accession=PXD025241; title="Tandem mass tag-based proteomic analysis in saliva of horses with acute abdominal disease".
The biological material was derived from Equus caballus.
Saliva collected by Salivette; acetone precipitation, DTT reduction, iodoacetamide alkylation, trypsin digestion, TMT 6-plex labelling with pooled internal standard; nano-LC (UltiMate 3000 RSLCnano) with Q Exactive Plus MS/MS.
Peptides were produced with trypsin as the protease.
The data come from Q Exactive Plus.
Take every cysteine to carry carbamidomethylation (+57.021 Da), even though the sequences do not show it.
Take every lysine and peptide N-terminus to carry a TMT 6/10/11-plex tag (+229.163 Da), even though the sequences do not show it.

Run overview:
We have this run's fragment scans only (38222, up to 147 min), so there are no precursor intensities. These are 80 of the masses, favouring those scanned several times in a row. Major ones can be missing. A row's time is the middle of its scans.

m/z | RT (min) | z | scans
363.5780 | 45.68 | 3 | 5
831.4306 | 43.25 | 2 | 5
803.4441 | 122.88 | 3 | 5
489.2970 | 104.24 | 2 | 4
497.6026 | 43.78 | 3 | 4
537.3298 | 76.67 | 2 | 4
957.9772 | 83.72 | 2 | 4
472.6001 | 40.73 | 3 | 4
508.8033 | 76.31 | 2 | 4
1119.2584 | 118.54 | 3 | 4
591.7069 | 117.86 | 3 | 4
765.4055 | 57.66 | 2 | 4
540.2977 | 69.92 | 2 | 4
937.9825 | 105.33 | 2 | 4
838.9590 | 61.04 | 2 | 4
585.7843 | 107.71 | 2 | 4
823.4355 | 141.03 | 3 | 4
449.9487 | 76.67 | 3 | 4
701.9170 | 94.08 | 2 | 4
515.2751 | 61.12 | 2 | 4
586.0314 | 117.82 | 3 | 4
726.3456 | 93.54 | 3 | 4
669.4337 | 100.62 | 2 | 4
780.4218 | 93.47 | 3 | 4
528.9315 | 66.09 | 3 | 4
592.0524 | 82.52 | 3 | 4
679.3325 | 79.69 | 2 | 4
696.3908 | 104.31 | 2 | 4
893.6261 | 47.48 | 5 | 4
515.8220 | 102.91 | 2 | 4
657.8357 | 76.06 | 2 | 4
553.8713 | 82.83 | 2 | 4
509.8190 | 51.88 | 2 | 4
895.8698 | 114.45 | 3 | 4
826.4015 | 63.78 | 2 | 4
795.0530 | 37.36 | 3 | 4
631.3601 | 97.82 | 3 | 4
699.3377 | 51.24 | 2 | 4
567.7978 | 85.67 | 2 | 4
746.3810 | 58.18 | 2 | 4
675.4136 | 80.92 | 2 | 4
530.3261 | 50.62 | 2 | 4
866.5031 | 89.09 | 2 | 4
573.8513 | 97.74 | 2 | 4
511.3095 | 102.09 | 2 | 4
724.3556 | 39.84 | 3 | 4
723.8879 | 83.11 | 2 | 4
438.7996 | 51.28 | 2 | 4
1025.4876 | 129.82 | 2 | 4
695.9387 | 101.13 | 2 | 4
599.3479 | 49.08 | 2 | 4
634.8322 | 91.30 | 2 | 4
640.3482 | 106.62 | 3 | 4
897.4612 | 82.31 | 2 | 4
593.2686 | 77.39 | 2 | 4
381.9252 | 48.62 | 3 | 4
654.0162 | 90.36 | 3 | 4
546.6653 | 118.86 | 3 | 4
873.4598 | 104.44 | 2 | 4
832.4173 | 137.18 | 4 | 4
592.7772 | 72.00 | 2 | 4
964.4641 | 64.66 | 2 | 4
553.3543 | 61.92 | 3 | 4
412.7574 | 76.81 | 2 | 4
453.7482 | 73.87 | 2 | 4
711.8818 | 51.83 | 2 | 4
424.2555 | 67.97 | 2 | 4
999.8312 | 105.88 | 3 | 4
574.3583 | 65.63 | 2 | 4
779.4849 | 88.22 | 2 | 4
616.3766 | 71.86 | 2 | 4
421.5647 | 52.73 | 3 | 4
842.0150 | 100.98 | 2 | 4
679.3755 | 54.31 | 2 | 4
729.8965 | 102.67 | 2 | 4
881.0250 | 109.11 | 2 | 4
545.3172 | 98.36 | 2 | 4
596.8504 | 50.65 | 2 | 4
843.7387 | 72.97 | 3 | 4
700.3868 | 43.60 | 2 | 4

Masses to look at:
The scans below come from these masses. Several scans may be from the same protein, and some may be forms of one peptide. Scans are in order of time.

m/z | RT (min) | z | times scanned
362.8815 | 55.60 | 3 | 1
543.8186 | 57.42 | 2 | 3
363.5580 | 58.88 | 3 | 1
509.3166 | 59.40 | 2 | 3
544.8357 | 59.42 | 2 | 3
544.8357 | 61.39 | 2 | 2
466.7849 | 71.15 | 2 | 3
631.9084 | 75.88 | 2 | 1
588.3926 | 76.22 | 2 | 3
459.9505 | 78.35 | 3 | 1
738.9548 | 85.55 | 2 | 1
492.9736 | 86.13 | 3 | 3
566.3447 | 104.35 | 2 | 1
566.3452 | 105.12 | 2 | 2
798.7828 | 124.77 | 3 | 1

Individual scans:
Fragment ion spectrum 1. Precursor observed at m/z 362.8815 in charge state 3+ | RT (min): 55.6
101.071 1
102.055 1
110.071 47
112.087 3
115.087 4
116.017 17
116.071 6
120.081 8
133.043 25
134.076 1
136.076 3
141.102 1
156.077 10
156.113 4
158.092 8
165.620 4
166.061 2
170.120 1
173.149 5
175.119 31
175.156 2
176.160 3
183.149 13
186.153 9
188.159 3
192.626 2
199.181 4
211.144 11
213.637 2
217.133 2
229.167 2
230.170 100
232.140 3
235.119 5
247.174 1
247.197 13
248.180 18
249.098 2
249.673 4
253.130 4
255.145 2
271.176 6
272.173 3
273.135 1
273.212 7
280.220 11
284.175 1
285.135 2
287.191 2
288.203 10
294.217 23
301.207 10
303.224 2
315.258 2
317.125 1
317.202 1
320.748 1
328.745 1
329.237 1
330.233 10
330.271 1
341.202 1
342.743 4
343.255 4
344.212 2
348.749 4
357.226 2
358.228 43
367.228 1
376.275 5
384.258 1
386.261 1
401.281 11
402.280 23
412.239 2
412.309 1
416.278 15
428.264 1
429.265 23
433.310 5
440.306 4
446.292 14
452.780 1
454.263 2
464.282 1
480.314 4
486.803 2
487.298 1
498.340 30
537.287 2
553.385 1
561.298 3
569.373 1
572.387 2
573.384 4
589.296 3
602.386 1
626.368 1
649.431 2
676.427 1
Best candidate: QACPLIR [0.98]
Annotation:
- 101.071: Imm-Q
- 112.087: Imm-R-NH3
- 133.043: Imm-C(cam)
- 158.092: y1-NH3
- 175.119: y1
- 230.170: intact tag
- 249.673: y4^2+
- 271.176: y2-NH3
- 288.203: y2
- 330.233: a1
- 358.228: b1
- 384.258: y3-NH3
- 412.239: b2-NH3
- 429.265: b2
- 498.340: y4
- 561.298: a3
- 589.296: b3

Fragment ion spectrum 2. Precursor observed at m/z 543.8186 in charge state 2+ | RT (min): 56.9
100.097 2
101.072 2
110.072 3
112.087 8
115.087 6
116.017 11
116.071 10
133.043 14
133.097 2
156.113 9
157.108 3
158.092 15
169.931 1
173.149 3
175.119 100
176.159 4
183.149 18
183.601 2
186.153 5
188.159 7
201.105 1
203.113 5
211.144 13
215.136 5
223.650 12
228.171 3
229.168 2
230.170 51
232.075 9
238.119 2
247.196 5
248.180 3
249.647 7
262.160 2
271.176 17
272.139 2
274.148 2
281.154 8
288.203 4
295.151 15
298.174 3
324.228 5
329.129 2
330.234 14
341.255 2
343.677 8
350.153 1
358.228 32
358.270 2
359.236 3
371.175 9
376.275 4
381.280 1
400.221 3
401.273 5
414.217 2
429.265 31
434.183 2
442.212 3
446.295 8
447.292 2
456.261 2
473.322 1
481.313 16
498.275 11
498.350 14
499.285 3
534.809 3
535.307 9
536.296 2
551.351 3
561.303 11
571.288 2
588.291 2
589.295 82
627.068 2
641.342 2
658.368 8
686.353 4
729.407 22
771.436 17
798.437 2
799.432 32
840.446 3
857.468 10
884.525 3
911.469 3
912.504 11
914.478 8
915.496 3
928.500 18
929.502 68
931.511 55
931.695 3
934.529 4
The same neutral mass as scan 1, in a different charge state. Shared peaks include that scan's b1, b2, b3, y1 and y2.
Best candidate: QACPLIR [0.98]
Annotation:
- 101.072: Imm-Q
- 112.087: Imm-R-NH3
- 133.043: Imm-C(cam)
- 157.108: y1-H2O
- 158.092: y1-NH3
- 175.119: y1
- 183.149: int PL-CO
- 211.144: int PL
- 230.170: intact tag
- 232.075: int AC
- 271.176: y2-NH3
- 288.203: y2
- 324.228: int PLI
- 329.129: int ACP
- 330.234: a1
- 358.228: b1
- 371.175: int CPL
- 401.273: a2
- 429.265: b2
- 442.212: int ACPL
- 481.313: y4-NH3
- 534.809: precursor-H2O^2+
- 535.307: precursor-NH3^2+
- 561.303: a3
- 571.288: b3-H2O
- 589.295: b3
- 641.342: y5-NH3
- 658.368: y5
- 686.353: b4
- 729.407: y6
- 771.436: a5
- 799.432: b5

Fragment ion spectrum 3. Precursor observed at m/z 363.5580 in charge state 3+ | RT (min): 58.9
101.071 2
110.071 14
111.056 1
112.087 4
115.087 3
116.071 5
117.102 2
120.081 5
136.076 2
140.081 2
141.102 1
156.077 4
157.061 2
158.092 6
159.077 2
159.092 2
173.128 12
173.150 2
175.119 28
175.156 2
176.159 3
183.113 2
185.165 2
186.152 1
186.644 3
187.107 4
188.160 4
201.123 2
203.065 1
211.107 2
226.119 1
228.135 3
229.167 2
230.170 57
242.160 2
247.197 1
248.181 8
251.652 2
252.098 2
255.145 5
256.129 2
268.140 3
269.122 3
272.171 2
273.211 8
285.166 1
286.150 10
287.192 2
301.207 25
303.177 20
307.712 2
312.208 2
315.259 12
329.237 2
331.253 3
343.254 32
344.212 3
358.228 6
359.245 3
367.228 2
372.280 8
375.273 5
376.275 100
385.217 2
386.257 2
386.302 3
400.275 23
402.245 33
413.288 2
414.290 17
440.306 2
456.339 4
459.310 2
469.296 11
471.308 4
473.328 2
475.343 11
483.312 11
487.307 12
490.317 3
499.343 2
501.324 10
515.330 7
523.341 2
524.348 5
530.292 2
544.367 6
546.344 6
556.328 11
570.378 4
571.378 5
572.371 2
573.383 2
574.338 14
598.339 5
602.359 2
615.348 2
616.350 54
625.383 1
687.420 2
Best candidate: AVSSLVQR [0.99]
Annotation:
- 101.071: Imm-Q
- 112.087: Imm-R-NH3
- 158.092: y1-NH3
- 175.119: y1
- 230.170: intact tag
- 273.211: a1
- 285.166: y2-H2O
- 286.150: y2-NH3
- 301.207: b1
- 303.177: y2
- 372.280: a2
- 385.217: y3-NH3
- 400.275: b2
- 402.245: y3
- 459.310: a3
- 469.296: b3-H2O
- 487.307: b3
- 515.330: y4
- 546.344: a4
- 556.328: b4-H2O
- 574.338: b4
- 602.359: y5
- 687.420: b5

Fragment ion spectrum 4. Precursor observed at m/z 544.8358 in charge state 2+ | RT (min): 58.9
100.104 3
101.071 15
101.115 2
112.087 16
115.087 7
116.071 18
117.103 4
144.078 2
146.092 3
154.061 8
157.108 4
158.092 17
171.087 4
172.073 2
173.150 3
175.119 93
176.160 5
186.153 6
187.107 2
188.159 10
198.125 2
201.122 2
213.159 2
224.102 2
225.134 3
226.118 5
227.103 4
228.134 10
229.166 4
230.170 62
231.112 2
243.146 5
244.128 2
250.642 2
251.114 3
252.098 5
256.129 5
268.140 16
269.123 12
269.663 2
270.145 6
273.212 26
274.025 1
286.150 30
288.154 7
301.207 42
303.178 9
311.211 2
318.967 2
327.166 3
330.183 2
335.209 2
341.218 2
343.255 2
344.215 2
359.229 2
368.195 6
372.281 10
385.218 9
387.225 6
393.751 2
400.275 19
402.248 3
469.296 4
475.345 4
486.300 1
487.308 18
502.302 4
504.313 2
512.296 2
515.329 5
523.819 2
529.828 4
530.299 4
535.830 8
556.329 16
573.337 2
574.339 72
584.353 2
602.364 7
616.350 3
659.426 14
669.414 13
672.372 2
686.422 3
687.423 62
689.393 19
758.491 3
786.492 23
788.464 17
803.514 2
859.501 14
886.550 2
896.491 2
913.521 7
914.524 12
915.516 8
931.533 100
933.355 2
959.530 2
Same neutral mass as scan 3, in a different charge state and at about the same time. The peaks in common include scan 3's b3, b4, b5, y1, y2, y3, y4 and y5.
Best candidate: AVSSLVQR [0.99]
Annotation:
- 101.071: Imm-Q
- 112.087: Imm-R-NH3
- 157.108: y1-H2O
- 158.092: y1-NH3
- 175.119: y1
- 187.107: int VS
- 201.122: int SL
- 213.159: int LV
- 228.134: int VQ
- 230.170: intact tag
- 270.145: int SSL-H2O
- 273.212: a1
- 286.150: y2-NH3
- 288.154: int SSL
- 301.207: b1
- 303.178: y2
- 341.218: int LVQ
- 372.281: a2
- 385.218: y3-NH3
- 387.225: int VSSL
- 400.275: b2
- 402.248: y3
- 469.296: b3-H2O
- 487.308: b3
- 515.329: y4
- 535.830: precursor-H2O^2+
- 556.329: b4-H2O
- 574.339: b4
- 584.353: y5-H2O
- 602.364: y5
- 659.426: a5
- 669.414: b5-H2O
- 672.372: y6-NH3
- 687.423: b5
- 689.393: y6
- 786.492: b6
- 788.464: y7

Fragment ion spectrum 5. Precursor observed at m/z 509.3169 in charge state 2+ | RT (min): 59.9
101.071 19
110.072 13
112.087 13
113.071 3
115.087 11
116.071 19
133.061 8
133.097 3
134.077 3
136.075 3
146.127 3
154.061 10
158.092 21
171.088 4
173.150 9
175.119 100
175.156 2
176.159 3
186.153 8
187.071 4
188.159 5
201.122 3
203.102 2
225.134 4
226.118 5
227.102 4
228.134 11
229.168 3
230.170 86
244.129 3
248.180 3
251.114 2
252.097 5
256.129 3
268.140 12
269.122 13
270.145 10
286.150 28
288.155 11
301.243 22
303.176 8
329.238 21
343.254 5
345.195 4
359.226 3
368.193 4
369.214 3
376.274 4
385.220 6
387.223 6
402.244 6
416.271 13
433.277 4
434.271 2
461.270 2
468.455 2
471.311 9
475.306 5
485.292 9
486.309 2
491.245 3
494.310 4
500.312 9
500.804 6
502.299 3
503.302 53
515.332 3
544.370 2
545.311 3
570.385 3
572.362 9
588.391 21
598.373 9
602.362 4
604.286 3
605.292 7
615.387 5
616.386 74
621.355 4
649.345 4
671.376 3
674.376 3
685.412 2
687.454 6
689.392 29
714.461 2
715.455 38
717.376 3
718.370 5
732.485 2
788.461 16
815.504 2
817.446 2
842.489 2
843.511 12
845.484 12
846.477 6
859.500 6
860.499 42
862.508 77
Relative to scan 3, this peptide measures about 71.03 Da lighter. The peaks in common include scan 3's y1, y2, y3, y4 and y5. Moved by the same mass: scan 3's b2 to 329.238 (b1 here), b3 to 416.271 (b2 here), b4 to 503.302 (b3 here), b5 to 616.386 (b4 here).
Best candidate: VSSLVQR [0.99]
Annotation:
- 101.071: Imm-Q
- 112.087: Imm-R-NH3
- 158.092: y1-NH3
- 175.119: y1
- 201.122: int SL
- 228.134: int VQ
- 230.170: intact tag
- 270.145: int SSL-H2O
- 286.150: y2-NH3
- 288.155: int SSL
- 301.243: a1
- 303.176: y2
- 329.238: b1
- 345.195: y6^2+
- 385.220: y3-NH3
- 387.223: int SSLV
- 402.244: y3
- 416.271: b2
- 475.306: a3
- 485.292: b3-H2O
- 500.312: precursor-H2O^2+
- 500.804: precursor-NH3^2+
- 503.302: b3
- 515.332: y4
- 588.391: a4
- 598.373: b4-H2O
- 602.362: y5
- 616.386: b4
- 671.376: y6-H2O
- 689.392: y6
- 715.455: b5
- 843.511: b6

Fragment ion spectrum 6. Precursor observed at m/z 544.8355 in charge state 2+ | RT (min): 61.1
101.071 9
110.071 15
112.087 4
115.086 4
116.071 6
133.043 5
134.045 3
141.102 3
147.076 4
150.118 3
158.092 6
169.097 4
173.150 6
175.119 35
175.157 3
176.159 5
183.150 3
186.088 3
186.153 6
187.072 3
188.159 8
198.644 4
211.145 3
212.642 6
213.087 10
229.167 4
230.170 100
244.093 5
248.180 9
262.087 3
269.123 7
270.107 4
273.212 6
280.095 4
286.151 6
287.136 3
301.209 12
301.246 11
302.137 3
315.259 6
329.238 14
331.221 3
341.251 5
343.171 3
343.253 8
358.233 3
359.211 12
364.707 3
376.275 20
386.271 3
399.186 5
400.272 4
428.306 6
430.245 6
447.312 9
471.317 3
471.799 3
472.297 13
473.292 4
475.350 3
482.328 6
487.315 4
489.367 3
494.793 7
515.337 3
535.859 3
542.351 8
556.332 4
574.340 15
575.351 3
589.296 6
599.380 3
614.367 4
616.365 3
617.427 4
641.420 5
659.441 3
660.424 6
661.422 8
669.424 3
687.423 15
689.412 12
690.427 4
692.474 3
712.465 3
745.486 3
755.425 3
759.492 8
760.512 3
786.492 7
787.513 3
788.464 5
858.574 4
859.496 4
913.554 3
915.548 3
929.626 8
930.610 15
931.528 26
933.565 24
Same precursor as scan 4, but 2 min later. Shared peaks include scan 4's b1, b2, b4, b5, b6, y1, y4 and y7.
Best candidate: AVSSLVQR [0.99]
Annotation:
- 101.071: Imm-Q
- 112.087: Imm-R-NH3
- 158.092: y1-NH3
- 175.119: y1
- 230.170: intact tag
- 273.212: a1
- 286.151: y2-NH3
- 301.209: b1
- 400.272: b2
- 515.337: y4
- 556.332: b4-H2O
- 574.340: b4
- 687.423: b5
- 786.492: b6
- 788.464: y7

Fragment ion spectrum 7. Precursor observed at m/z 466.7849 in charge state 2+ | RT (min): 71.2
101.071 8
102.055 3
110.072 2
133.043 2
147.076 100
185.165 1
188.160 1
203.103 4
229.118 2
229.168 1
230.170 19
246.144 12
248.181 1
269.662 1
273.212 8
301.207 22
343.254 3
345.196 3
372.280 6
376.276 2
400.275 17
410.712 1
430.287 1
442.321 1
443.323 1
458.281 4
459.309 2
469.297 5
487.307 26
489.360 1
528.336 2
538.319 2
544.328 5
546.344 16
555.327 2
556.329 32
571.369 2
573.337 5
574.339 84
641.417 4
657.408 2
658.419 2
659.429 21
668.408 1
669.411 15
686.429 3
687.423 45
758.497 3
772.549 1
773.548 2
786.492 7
Against scan 3, this peptide measures about 156.10 Da lighter. The peaks in common include that scan's b1, b2, b3, b4 and b5. Moved by the same mass: that scan's y2 to 147.076 (y1 here), y3 to 246.144 (y2 here).
Best candidate: AVSSLVQ [0.99]
Annotation:
- 101.071: Imm-Q
- 147.076: y1
- 229.118: y2-NH3
- 230.170: intact tag
- 246.144: y2
- 273.212: a1
- 301.207: b1
- 372.280: a2
- 400.275: b2
- 459.309: a3
- 469.297: b3-H2O
- 487.307: b3
- 546.344: a4
- 556.329: b4-H2O
- 574.339: b4
- 659.429: a5
- 669.411: b5-H2O
- 687.423: b5
- 758.497: a6
- 786.492: b6

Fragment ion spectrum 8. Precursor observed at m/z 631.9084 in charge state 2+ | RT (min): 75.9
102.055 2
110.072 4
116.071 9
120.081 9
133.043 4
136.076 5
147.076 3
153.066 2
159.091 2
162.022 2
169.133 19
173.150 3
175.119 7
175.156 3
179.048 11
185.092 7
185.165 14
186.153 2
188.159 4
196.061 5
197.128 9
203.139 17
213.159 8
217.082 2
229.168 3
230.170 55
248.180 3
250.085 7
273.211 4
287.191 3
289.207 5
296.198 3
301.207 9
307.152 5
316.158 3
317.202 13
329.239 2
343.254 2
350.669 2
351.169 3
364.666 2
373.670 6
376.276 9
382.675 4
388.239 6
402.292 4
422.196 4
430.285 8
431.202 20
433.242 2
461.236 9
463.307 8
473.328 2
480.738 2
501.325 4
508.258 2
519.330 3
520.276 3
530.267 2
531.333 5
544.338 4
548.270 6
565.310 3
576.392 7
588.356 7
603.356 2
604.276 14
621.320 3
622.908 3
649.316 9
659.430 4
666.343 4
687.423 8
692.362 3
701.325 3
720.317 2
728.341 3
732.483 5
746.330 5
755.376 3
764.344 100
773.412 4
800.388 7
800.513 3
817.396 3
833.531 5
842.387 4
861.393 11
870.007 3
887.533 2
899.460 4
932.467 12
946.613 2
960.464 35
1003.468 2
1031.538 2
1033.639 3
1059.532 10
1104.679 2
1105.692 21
Best candidate: SLTGVLSK [0.80]; else none of these [0.20]
Annotation:
- 230.170: intact tag
- 289.207: a1
- 317.202: b1
- 376.276: y1
- 402.292: a2
- 430.285: b2
- 463.307: y2
- 531.333: b3
- 576.392: y3
- 588.356: b4
- 622.908: precursor-H2O^2+
- 659.430: a5
- 687.423: b5
- 732.483: y5
- 800.513: b6
- 833.531: y6
- 887.533: b7
- 946.613: y7

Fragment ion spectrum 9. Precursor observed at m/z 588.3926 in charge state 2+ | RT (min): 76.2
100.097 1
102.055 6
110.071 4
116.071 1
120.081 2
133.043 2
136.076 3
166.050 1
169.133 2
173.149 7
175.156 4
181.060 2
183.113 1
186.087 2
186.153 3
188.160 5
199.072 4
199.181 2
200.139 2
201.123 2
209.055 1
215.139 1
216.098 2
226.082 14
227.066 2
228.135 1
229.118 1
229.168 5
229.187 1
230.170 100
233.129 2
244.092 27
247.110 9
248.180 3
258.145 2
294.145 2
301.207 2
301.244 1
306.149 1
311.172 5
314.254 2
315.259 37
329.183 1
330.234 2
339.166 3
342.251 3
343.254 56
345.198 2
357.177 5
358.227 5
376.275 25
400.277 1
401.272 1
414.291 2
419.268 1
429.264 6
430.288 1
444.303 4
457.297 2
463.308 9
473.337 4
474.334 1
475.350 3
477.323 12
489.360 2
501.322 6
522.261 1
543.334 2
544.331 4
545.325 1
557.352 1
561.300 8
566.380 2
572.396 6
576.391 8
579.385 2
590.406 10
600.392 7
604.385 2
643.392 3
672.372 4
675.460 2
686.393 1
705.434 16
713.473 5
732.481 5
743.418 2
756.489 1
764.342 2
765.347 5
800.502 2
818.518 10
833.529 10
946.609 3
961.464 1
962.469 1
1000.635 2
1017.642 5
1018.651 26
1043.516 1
Best candidate: LTGVLSK [0.98]
Annotation:
- 230.170: intact tag
- 258.145: int TGV
- 315.259: a1
- 343.254: b1
- 358.227: y5-NH3^2+
- 376.275: y1
- 444.303: b2
- 463.308: y2
- 501.322: b3
- 572.396: a4
- 576.391: y3
- 579.385: precursor-H2O^2+
- 600.392: b4
- 675.460: y4
- 713.473: b5
- 732.481: y5
- 800.502: b6
- 833.529: y6

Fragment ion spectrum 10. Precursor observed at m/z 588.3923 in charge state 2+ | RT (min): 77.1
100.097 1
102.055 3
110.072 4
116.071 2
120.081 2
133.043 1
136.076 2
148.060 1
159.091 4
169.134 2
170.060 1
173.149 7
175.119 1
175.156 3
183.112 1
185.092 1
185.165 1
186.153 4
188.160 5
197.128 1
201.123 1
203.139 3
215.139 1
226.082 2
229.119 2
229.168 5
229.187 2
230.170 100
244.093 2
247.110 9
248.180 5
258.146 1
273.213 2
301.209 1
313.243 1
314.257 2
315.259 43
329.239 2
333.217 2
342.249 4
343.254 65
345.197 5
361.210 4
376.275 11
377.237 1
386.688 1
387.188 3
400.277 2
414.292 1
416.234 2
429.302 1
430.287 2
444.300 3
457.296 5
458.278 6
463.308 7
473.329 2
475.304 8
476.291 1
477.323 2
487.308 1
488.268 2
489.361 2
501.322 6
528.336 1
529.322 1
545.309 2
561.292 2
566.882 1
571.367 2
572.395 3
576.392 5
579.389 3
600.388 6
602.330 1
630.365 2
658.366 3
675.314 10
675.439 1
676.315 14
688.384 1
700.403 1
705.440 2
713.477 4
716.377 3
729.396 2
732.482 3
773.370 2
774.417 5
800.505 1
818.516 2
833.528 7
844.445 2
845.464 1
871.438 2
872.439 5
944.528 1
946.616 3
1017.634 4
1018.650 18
Same precursor as scan 9. Recurring here: scan 9's b4, b5, b6, y1, y2, y3, y5 and y6.
Best candidate: LTGVLSK [0.95]
Annotation:
- 230.170: intact tag
- 258.146: int TGV
- 315.259: a1
- 343.254: b1
- 376.275: y1
- 444.300: b2
- 463.308: y2
- 473.329: a3
- 501.322: b3
- 572.395: a4
- 576.392: y3
- 579.389: precursor-H2O^2+
- 600.388: b4
- 713.477: b5
- 732.482: y5
- 800.505: b6
- 833.528: y6

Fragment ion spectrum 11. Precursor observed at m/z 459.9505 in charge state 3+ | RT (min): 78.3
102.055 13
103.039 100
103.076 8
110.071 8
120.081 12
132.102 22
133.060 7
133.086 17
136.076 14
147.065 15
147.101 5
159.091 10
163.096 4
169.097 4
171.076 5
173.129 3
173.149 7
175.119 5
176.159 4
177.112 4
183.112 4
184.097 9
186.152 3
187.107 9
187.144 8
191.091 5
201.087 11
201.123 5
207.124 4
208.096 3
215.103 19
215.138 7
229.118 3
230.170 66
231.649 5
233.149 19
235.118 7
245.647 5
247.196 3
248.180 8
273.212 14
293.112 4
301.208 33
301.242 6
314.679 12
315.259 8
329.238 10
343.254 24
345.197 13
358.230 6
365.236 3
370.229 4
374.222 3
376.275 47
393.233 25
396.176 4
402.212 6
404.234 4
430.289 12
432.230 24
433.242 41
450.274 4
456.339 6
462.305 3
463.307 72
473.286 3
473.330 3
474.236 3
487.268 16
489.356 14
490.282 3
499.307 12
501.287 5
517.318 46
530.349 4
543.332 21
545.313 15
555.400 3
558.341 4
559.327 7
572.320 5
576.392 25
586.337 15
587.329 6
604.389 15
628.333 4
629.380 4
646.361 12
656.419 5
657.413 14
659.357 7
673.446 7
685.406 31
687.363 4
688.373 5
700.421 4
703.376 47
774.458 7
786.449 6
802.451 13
Against scan 9, this peptide measures about 202.06 Da heavier. Shared peaks include scan 9's y1, y2 and y3. Moved by the same mass: scan 9's b1 to 545.313 (b3 here), b2 to 646.361 (b4 here), b3 to 703.376 (b5 here), b4 to 802.451 (b6 here).
Best candidate: DSLTGVLSK [0.99]
Annotation:
- 230.170: intact tag
- 345.197: b1
- 358.230: y5-NH3^2+
- 376.275: y1
- 404.234: a2
- 432.230: b2
- 463.307: y2
- 545.313: b3
- 576.392: y3
- 646.361: b4
- 703.376: b5
- 774.458: a6
- 802.451: b6

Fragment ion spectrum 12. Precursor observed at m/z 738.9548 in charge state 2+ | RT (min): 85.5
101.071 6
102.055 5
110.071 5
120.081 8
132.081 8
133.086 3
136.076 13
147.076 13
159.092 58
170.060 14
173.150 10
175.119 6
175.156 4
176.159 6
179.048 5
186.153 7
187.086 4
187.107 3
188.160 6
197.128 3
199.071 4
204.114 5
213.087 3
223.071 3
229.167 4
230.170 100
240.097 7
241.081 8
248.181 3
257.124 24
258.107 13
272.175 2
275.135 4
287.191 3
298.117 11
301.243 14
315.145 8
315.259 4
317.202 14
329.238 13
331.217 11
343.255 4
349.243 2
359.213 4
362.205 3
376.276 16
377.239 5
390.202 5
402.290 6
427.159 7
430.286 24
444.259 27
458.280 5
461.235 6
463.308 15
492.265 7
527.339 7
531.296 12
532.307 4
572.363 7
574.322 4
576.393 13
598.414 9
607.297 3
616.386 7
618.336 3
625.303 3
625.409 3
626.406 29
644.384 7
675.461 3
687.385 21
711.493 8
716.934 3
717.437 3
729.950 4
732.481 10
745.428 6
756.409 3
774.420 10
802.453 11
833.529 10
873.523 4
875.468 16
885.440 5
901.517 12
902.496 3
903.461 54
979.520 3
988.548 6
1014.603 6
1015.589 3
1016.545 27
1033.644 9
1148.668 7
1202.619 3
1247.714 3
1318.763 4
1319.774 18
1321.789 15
Against scan 11, the neutral mass is about 99.07 Da heavier. Shared peaks include that scan's y1, y2 and y3. Moved by the same mass: that scan's b1 to 444.259 (b2 here), b2 to 531.296 (b3 here), b3 to 644.384 (b4 here), b4 to 745.428 (b5 here), b5 to 802.453 (b6 here).
Best candidate: VDSLTGVLSK [0.99]
Annotation:
- 230.170: intact tag
- 301.243: a1
- 329.238: b1
- 376.276: y1
- 444.259: b2
- 463.308: y2
- 531.296: b3
- 576.393: y3
- 616.386: a4
- 644.384: b4
- 675.461: y4
- 717.437: a5
- 729.950: precursor-H2O^2+
- 732.481: y5
- 745.428: b5
- 802.453: b6
- 833.529: y6
- 873.523: a7
- 901.517: b7
- 1014.603: b8
- 1033.644: y8
- 1148.668: y9

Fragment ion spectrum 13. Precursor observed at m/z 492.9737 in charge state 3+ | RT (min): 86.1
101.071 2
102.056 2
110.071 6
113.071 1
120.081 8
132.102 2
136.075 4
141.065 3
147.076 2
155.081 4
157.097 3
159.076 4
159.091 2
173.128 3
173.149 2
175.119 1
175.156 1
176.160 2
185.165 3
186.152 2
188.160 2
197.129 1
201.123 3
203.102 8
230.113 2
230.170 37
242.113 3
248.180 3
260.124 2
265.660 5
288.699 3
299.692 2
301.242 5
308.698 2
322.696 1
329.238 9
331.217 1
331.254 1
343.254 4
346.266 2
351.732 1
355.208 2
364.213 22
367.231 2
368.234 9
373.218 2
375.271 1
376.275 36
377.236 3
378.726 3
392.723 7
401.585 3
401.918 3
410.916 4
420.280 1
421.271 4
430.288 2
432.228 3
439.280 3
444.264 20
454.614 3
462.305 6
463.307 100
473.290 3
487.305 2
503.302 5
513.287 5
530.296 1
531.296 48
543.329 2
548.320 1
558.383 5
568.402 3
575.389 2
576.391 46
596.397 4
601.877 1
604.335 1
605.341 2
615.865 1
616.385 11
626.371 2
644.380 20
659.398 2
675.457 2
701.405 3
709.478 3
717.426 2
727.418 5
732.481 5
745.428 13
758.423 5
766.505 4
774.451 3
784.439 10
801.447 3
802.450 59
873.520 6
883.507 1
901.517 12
Same neutral mass as scan 12, at another charge. The peaks in common include that scan's b5, b6, b7, y1, y2, y3, y4 and y5.
Best candidate: VDSLTGVLSK [0.99]
Annotation:
- 141.065: int TG-H2O
- 157.097: int GV
- 159.076: int TG
- 173.128: int SL-CO
- 201.123: int SL
- 230.170: intact tag
- 288.699: y3^2+
- 301.242: a1
- 329.238: b1
- 376.275: y1
- 444.264: b2
- 463.307: y2
- 503.302: a3
- 513.287: b3-H2O
- 531.296: b3
- 558.383: y3-H2O
- 576.391: y3
- 616.385: a4
- 626.371: b4-H2O
- 644.380: b4
- 675.457: y4
- 727.418: b5-H2O
- 732.481: y5
- 745.428: b5
- 774.451: a6
- 784.439: b6-H2O
- 802.450: b6
- 873.520: a7
- 883.507: b7-H2O
- 901.517: b7

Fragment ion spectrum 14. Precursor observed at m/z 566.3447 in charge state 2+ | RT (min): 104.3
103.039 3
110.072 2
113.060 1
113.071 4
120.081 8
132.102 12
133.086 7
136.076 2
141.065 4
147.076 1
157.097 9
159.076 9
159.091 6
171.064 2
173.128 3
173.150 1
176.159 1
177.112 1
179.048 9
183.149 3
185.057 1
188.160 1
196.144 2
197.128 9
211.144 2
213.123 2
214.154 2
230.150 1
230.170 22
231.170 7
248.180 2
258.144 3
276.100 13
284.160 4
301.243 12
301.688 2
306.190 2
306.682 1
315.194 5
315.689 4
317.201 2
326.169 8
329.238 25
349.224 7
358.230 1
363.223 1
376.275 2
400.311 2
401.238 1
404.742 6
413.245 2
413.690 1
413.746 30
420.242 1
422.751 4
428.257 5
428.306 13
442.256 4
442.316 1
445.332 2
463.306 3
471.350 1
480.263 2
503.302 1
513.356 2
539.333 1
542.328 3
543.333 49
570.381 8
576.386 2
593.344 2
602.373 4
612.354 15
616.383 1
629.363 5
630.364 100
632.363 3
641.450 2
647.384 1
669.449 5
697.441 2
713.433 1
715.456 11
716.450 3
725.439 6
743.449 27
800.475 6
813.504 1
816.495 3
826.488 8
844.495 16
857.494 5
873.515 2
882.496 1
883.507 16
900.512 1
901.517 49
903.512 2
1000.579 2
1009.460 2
Best candidate: VVDSLTGVL [0.99]
Annotation:
- 132.102: y1
- 141.065: int TG-H2O
- 157.097: int GV
- 159.076: int TG
- 230.170: intact tag
- 231.170: y2
- 258.144: int TGV
- 301.243: a1
- 329.238: b1
- 400.311: a2
- 428.306: b2
- 543.333: b3
- 602.373: a4
- 612.354: b4-H2O
- 630.364: b4
- 715.456: a5
- 725.439: b5-H2O
- 743.449: b5
- 816.495: a6
- 826.488: b6-H2O
- 844.495: b6
- 883.507: b7-H2O
- 901.517: b7
- 1000.579: b8

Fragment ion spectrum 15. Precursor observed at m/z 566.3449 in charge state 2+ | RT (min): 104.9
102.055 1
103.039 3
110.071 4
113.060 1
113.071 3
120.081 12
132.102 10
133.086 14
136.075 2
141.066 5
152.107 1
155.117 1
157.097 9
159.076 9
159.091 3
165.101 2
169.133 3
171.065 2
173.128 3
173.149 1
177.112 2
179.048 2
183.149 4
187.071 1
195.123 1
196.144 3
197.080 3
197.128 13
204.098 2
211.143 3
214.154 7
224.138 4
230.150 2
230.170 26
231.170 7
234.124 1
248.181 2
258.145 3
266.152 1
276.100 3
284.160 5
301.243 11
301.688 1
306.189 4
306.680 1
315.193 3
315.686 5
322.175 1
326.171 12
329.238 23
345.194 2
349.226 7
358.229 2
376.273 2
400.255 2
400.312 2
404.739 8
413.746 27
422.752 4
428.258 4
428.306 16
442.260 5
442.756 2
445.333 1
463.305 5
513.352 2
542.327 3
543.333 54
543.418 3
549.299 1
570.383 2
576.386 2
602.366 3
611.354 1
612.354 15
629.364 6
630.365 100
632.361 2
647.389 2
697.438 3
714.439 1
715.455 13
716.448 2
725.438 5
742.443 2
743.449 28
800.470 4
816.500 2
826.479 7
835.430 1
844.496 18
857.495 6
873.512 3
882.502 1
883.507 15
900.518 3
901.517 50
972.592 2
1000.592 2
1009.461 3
The same precursor as scan 14. The peaks in common include scan 14's b3, b4, b5, b6, b7, b8, y1 and y2.
Best candidate: VVDSLTGVL [0.99]
Annotation:
- 132.102: y1
- 141.066: int TG-H2O
- 157.097: int GV
- 159.076: int TG
- 230.170: intact tag
- 231.170: y2
- 258.145: int TGV
- 301.243: a1
- 329.238: b1
- 400.312: a2
- 428.306: b2
- 543.333: b3
- 602.366: a4
- 612.354: b4-H2O
- 630.365: b4
- 715.455: a5
- 725.438: b5-H2O
- 743.449: b5
- 816.500: a6
- 826.479: b6-H2O
- 844.496: b6
- 883.507: b7-H2O
- 901.517: b7
- 972.592: a8
- 1000.592: b8

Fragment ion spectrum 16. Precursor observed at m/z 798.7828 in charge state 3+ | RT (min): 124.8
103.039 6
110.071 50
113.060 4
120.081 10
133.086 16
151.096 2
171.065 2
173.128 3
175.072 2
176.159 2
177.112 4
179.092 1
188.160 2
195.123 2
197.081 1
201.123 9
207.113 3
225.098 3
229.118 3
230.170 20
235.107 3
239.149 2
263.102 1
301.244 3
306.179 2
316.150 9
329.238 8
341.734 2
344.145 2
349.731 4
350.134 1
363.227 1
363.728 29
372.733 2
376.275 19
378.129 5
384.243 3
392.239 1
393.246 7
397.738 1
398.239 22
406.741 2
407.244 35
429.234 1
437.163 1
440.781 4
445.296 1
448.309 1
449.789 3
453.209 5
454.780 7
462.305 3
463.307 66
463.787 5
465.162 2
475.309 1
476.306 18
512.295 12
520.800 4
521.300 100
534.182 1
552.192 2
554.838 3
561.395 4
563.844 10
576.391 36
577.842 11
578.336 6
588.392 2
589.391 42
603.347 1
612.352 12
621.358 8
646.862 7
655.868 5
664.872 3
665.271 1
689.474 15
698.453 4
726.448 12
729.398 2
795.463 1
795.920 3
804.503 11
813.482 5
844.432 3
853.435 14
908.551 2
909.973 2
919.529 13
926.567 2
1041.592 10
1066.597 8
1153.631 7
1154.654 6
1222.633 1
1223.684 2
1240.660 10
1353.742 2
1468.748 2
Best candidate: VFLHSLDISSFDDLISK [0.99]
Annotation:
- 110.071: Imm-H
- 120.081: Imm-F
- 173.128: int SL-CO
- 175.072: int SS
- 201.123: int SL
- 207.113: int SF-CO
- 225.098: int HS
- 229.118: int LD
- 230.170: intact tag
- 235.107: int SF
- 263.102: int FD
- 301.244: a1
- 316.150: int SLD
- 329.238: b1
- 344.145: int DDL
- 350.134: int SFD
- 363.728: b4^2+
- 376.275: y1
- 378.129: int FDD
- 398.239: b5-H2O^2+
- 407.244: b5^2+
- 429.234: int SLDI
- 437.163: int SSFD
- 445.296: y2-H2O
- 448.309: a2
- 453.209: int HSLD
- 454.780: b6-H2O^2+
- 463.307: y2
- 463.787: b6^2+
- 465.162: int SFDD
- 476.306: b2
- 512.295: b7-H2O^2+
- 521.300: b7^2+
- 561.395: a3
- 576.391: y3
- 577.842: b8^2+
- 589.391: b3
- 612.352: b9-H2O^2+
- 621.358: b9^2+
- 655.868: b10-H2O^2+
- 664.872: b10^2+
- 689.474: y4
- 698.453: a4
- 726.448: b4
- 729.398: b11-H2O^2+
- 795.463: b5-H2O
- 795.920: b12^2+
- 804.503: y5
- 813.482: b5
- 844.432: b13-H2O^2+
- 853.435: b13^2+
- 908.551: b6-H2O
- 909.973: b14^2+
- 919.529: y6
- 926.567: b6
- 1041.592: b7
- 1066.597: y7
- 1153.631: y8
- 1240.660: y9
- 1353.742: y10

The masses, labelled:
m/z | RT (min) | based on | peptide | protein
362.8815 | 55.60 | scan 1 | QACPLIR | Parotid secretory protein (Q0PMN3)
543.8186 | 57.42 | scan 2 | QACPLIR | Parotid secretory protein (Q0PMN3)
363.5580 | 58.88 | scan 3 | AVSSLVQR | Parotid secretory protein (Q0PMN3)
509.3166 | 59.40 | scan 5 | VSSLVQR | Parotid secretory protein (Q0PMN3)
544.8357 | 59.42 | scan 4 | AVSSLVQR | Parotid secretory protein (Q0PMN3)
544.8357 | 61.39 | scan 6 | AVSSLVQR | Parotid secretory protein (Q0PMN3)
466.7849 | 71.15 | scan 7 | AVSSLVQ | Parotid secretory protein (Q0PMN3)
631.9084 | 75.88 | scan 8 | SLTGVLSK (uncertain) | Parotid secretory protein (Q0PMN3), if the peptide is right
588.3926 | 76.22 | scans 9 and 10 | LTGVLSK | Parotid secretory protein (Q0PMN3)
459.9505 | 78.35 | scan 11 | DSLTGVLSK | Parotid secretory protein (Q0PMN3)
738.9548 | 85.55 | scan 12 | VDSLTGVLSK | Parotid secretory protein (Q0PMN3)
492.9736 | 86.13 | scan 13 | VDSLTGVLSK | Parotid secretory protein (Q0PMN3)
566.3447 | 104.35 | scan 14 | VVDSLTGVL | Parotid secretory protein (Q0PMN3)
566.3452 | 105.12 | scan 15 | VVDSLTGVL | Parotid secretory protein (Q0PMN3)
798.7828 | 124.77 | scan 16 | VFLHSLDISSFDDLISK | Parotid secretory protein (Q0PMN3)

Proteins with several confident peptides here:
- Scans 1, 2, 3, 4, 5, 6, 7, 9, 10, 11, 12, 13, 14, 15 and 16: 9 peptides of Parotid secretory protein (Q0PMN3). These scans cover residues 196-238 of its 249 residues. Scan 8 may belong here too.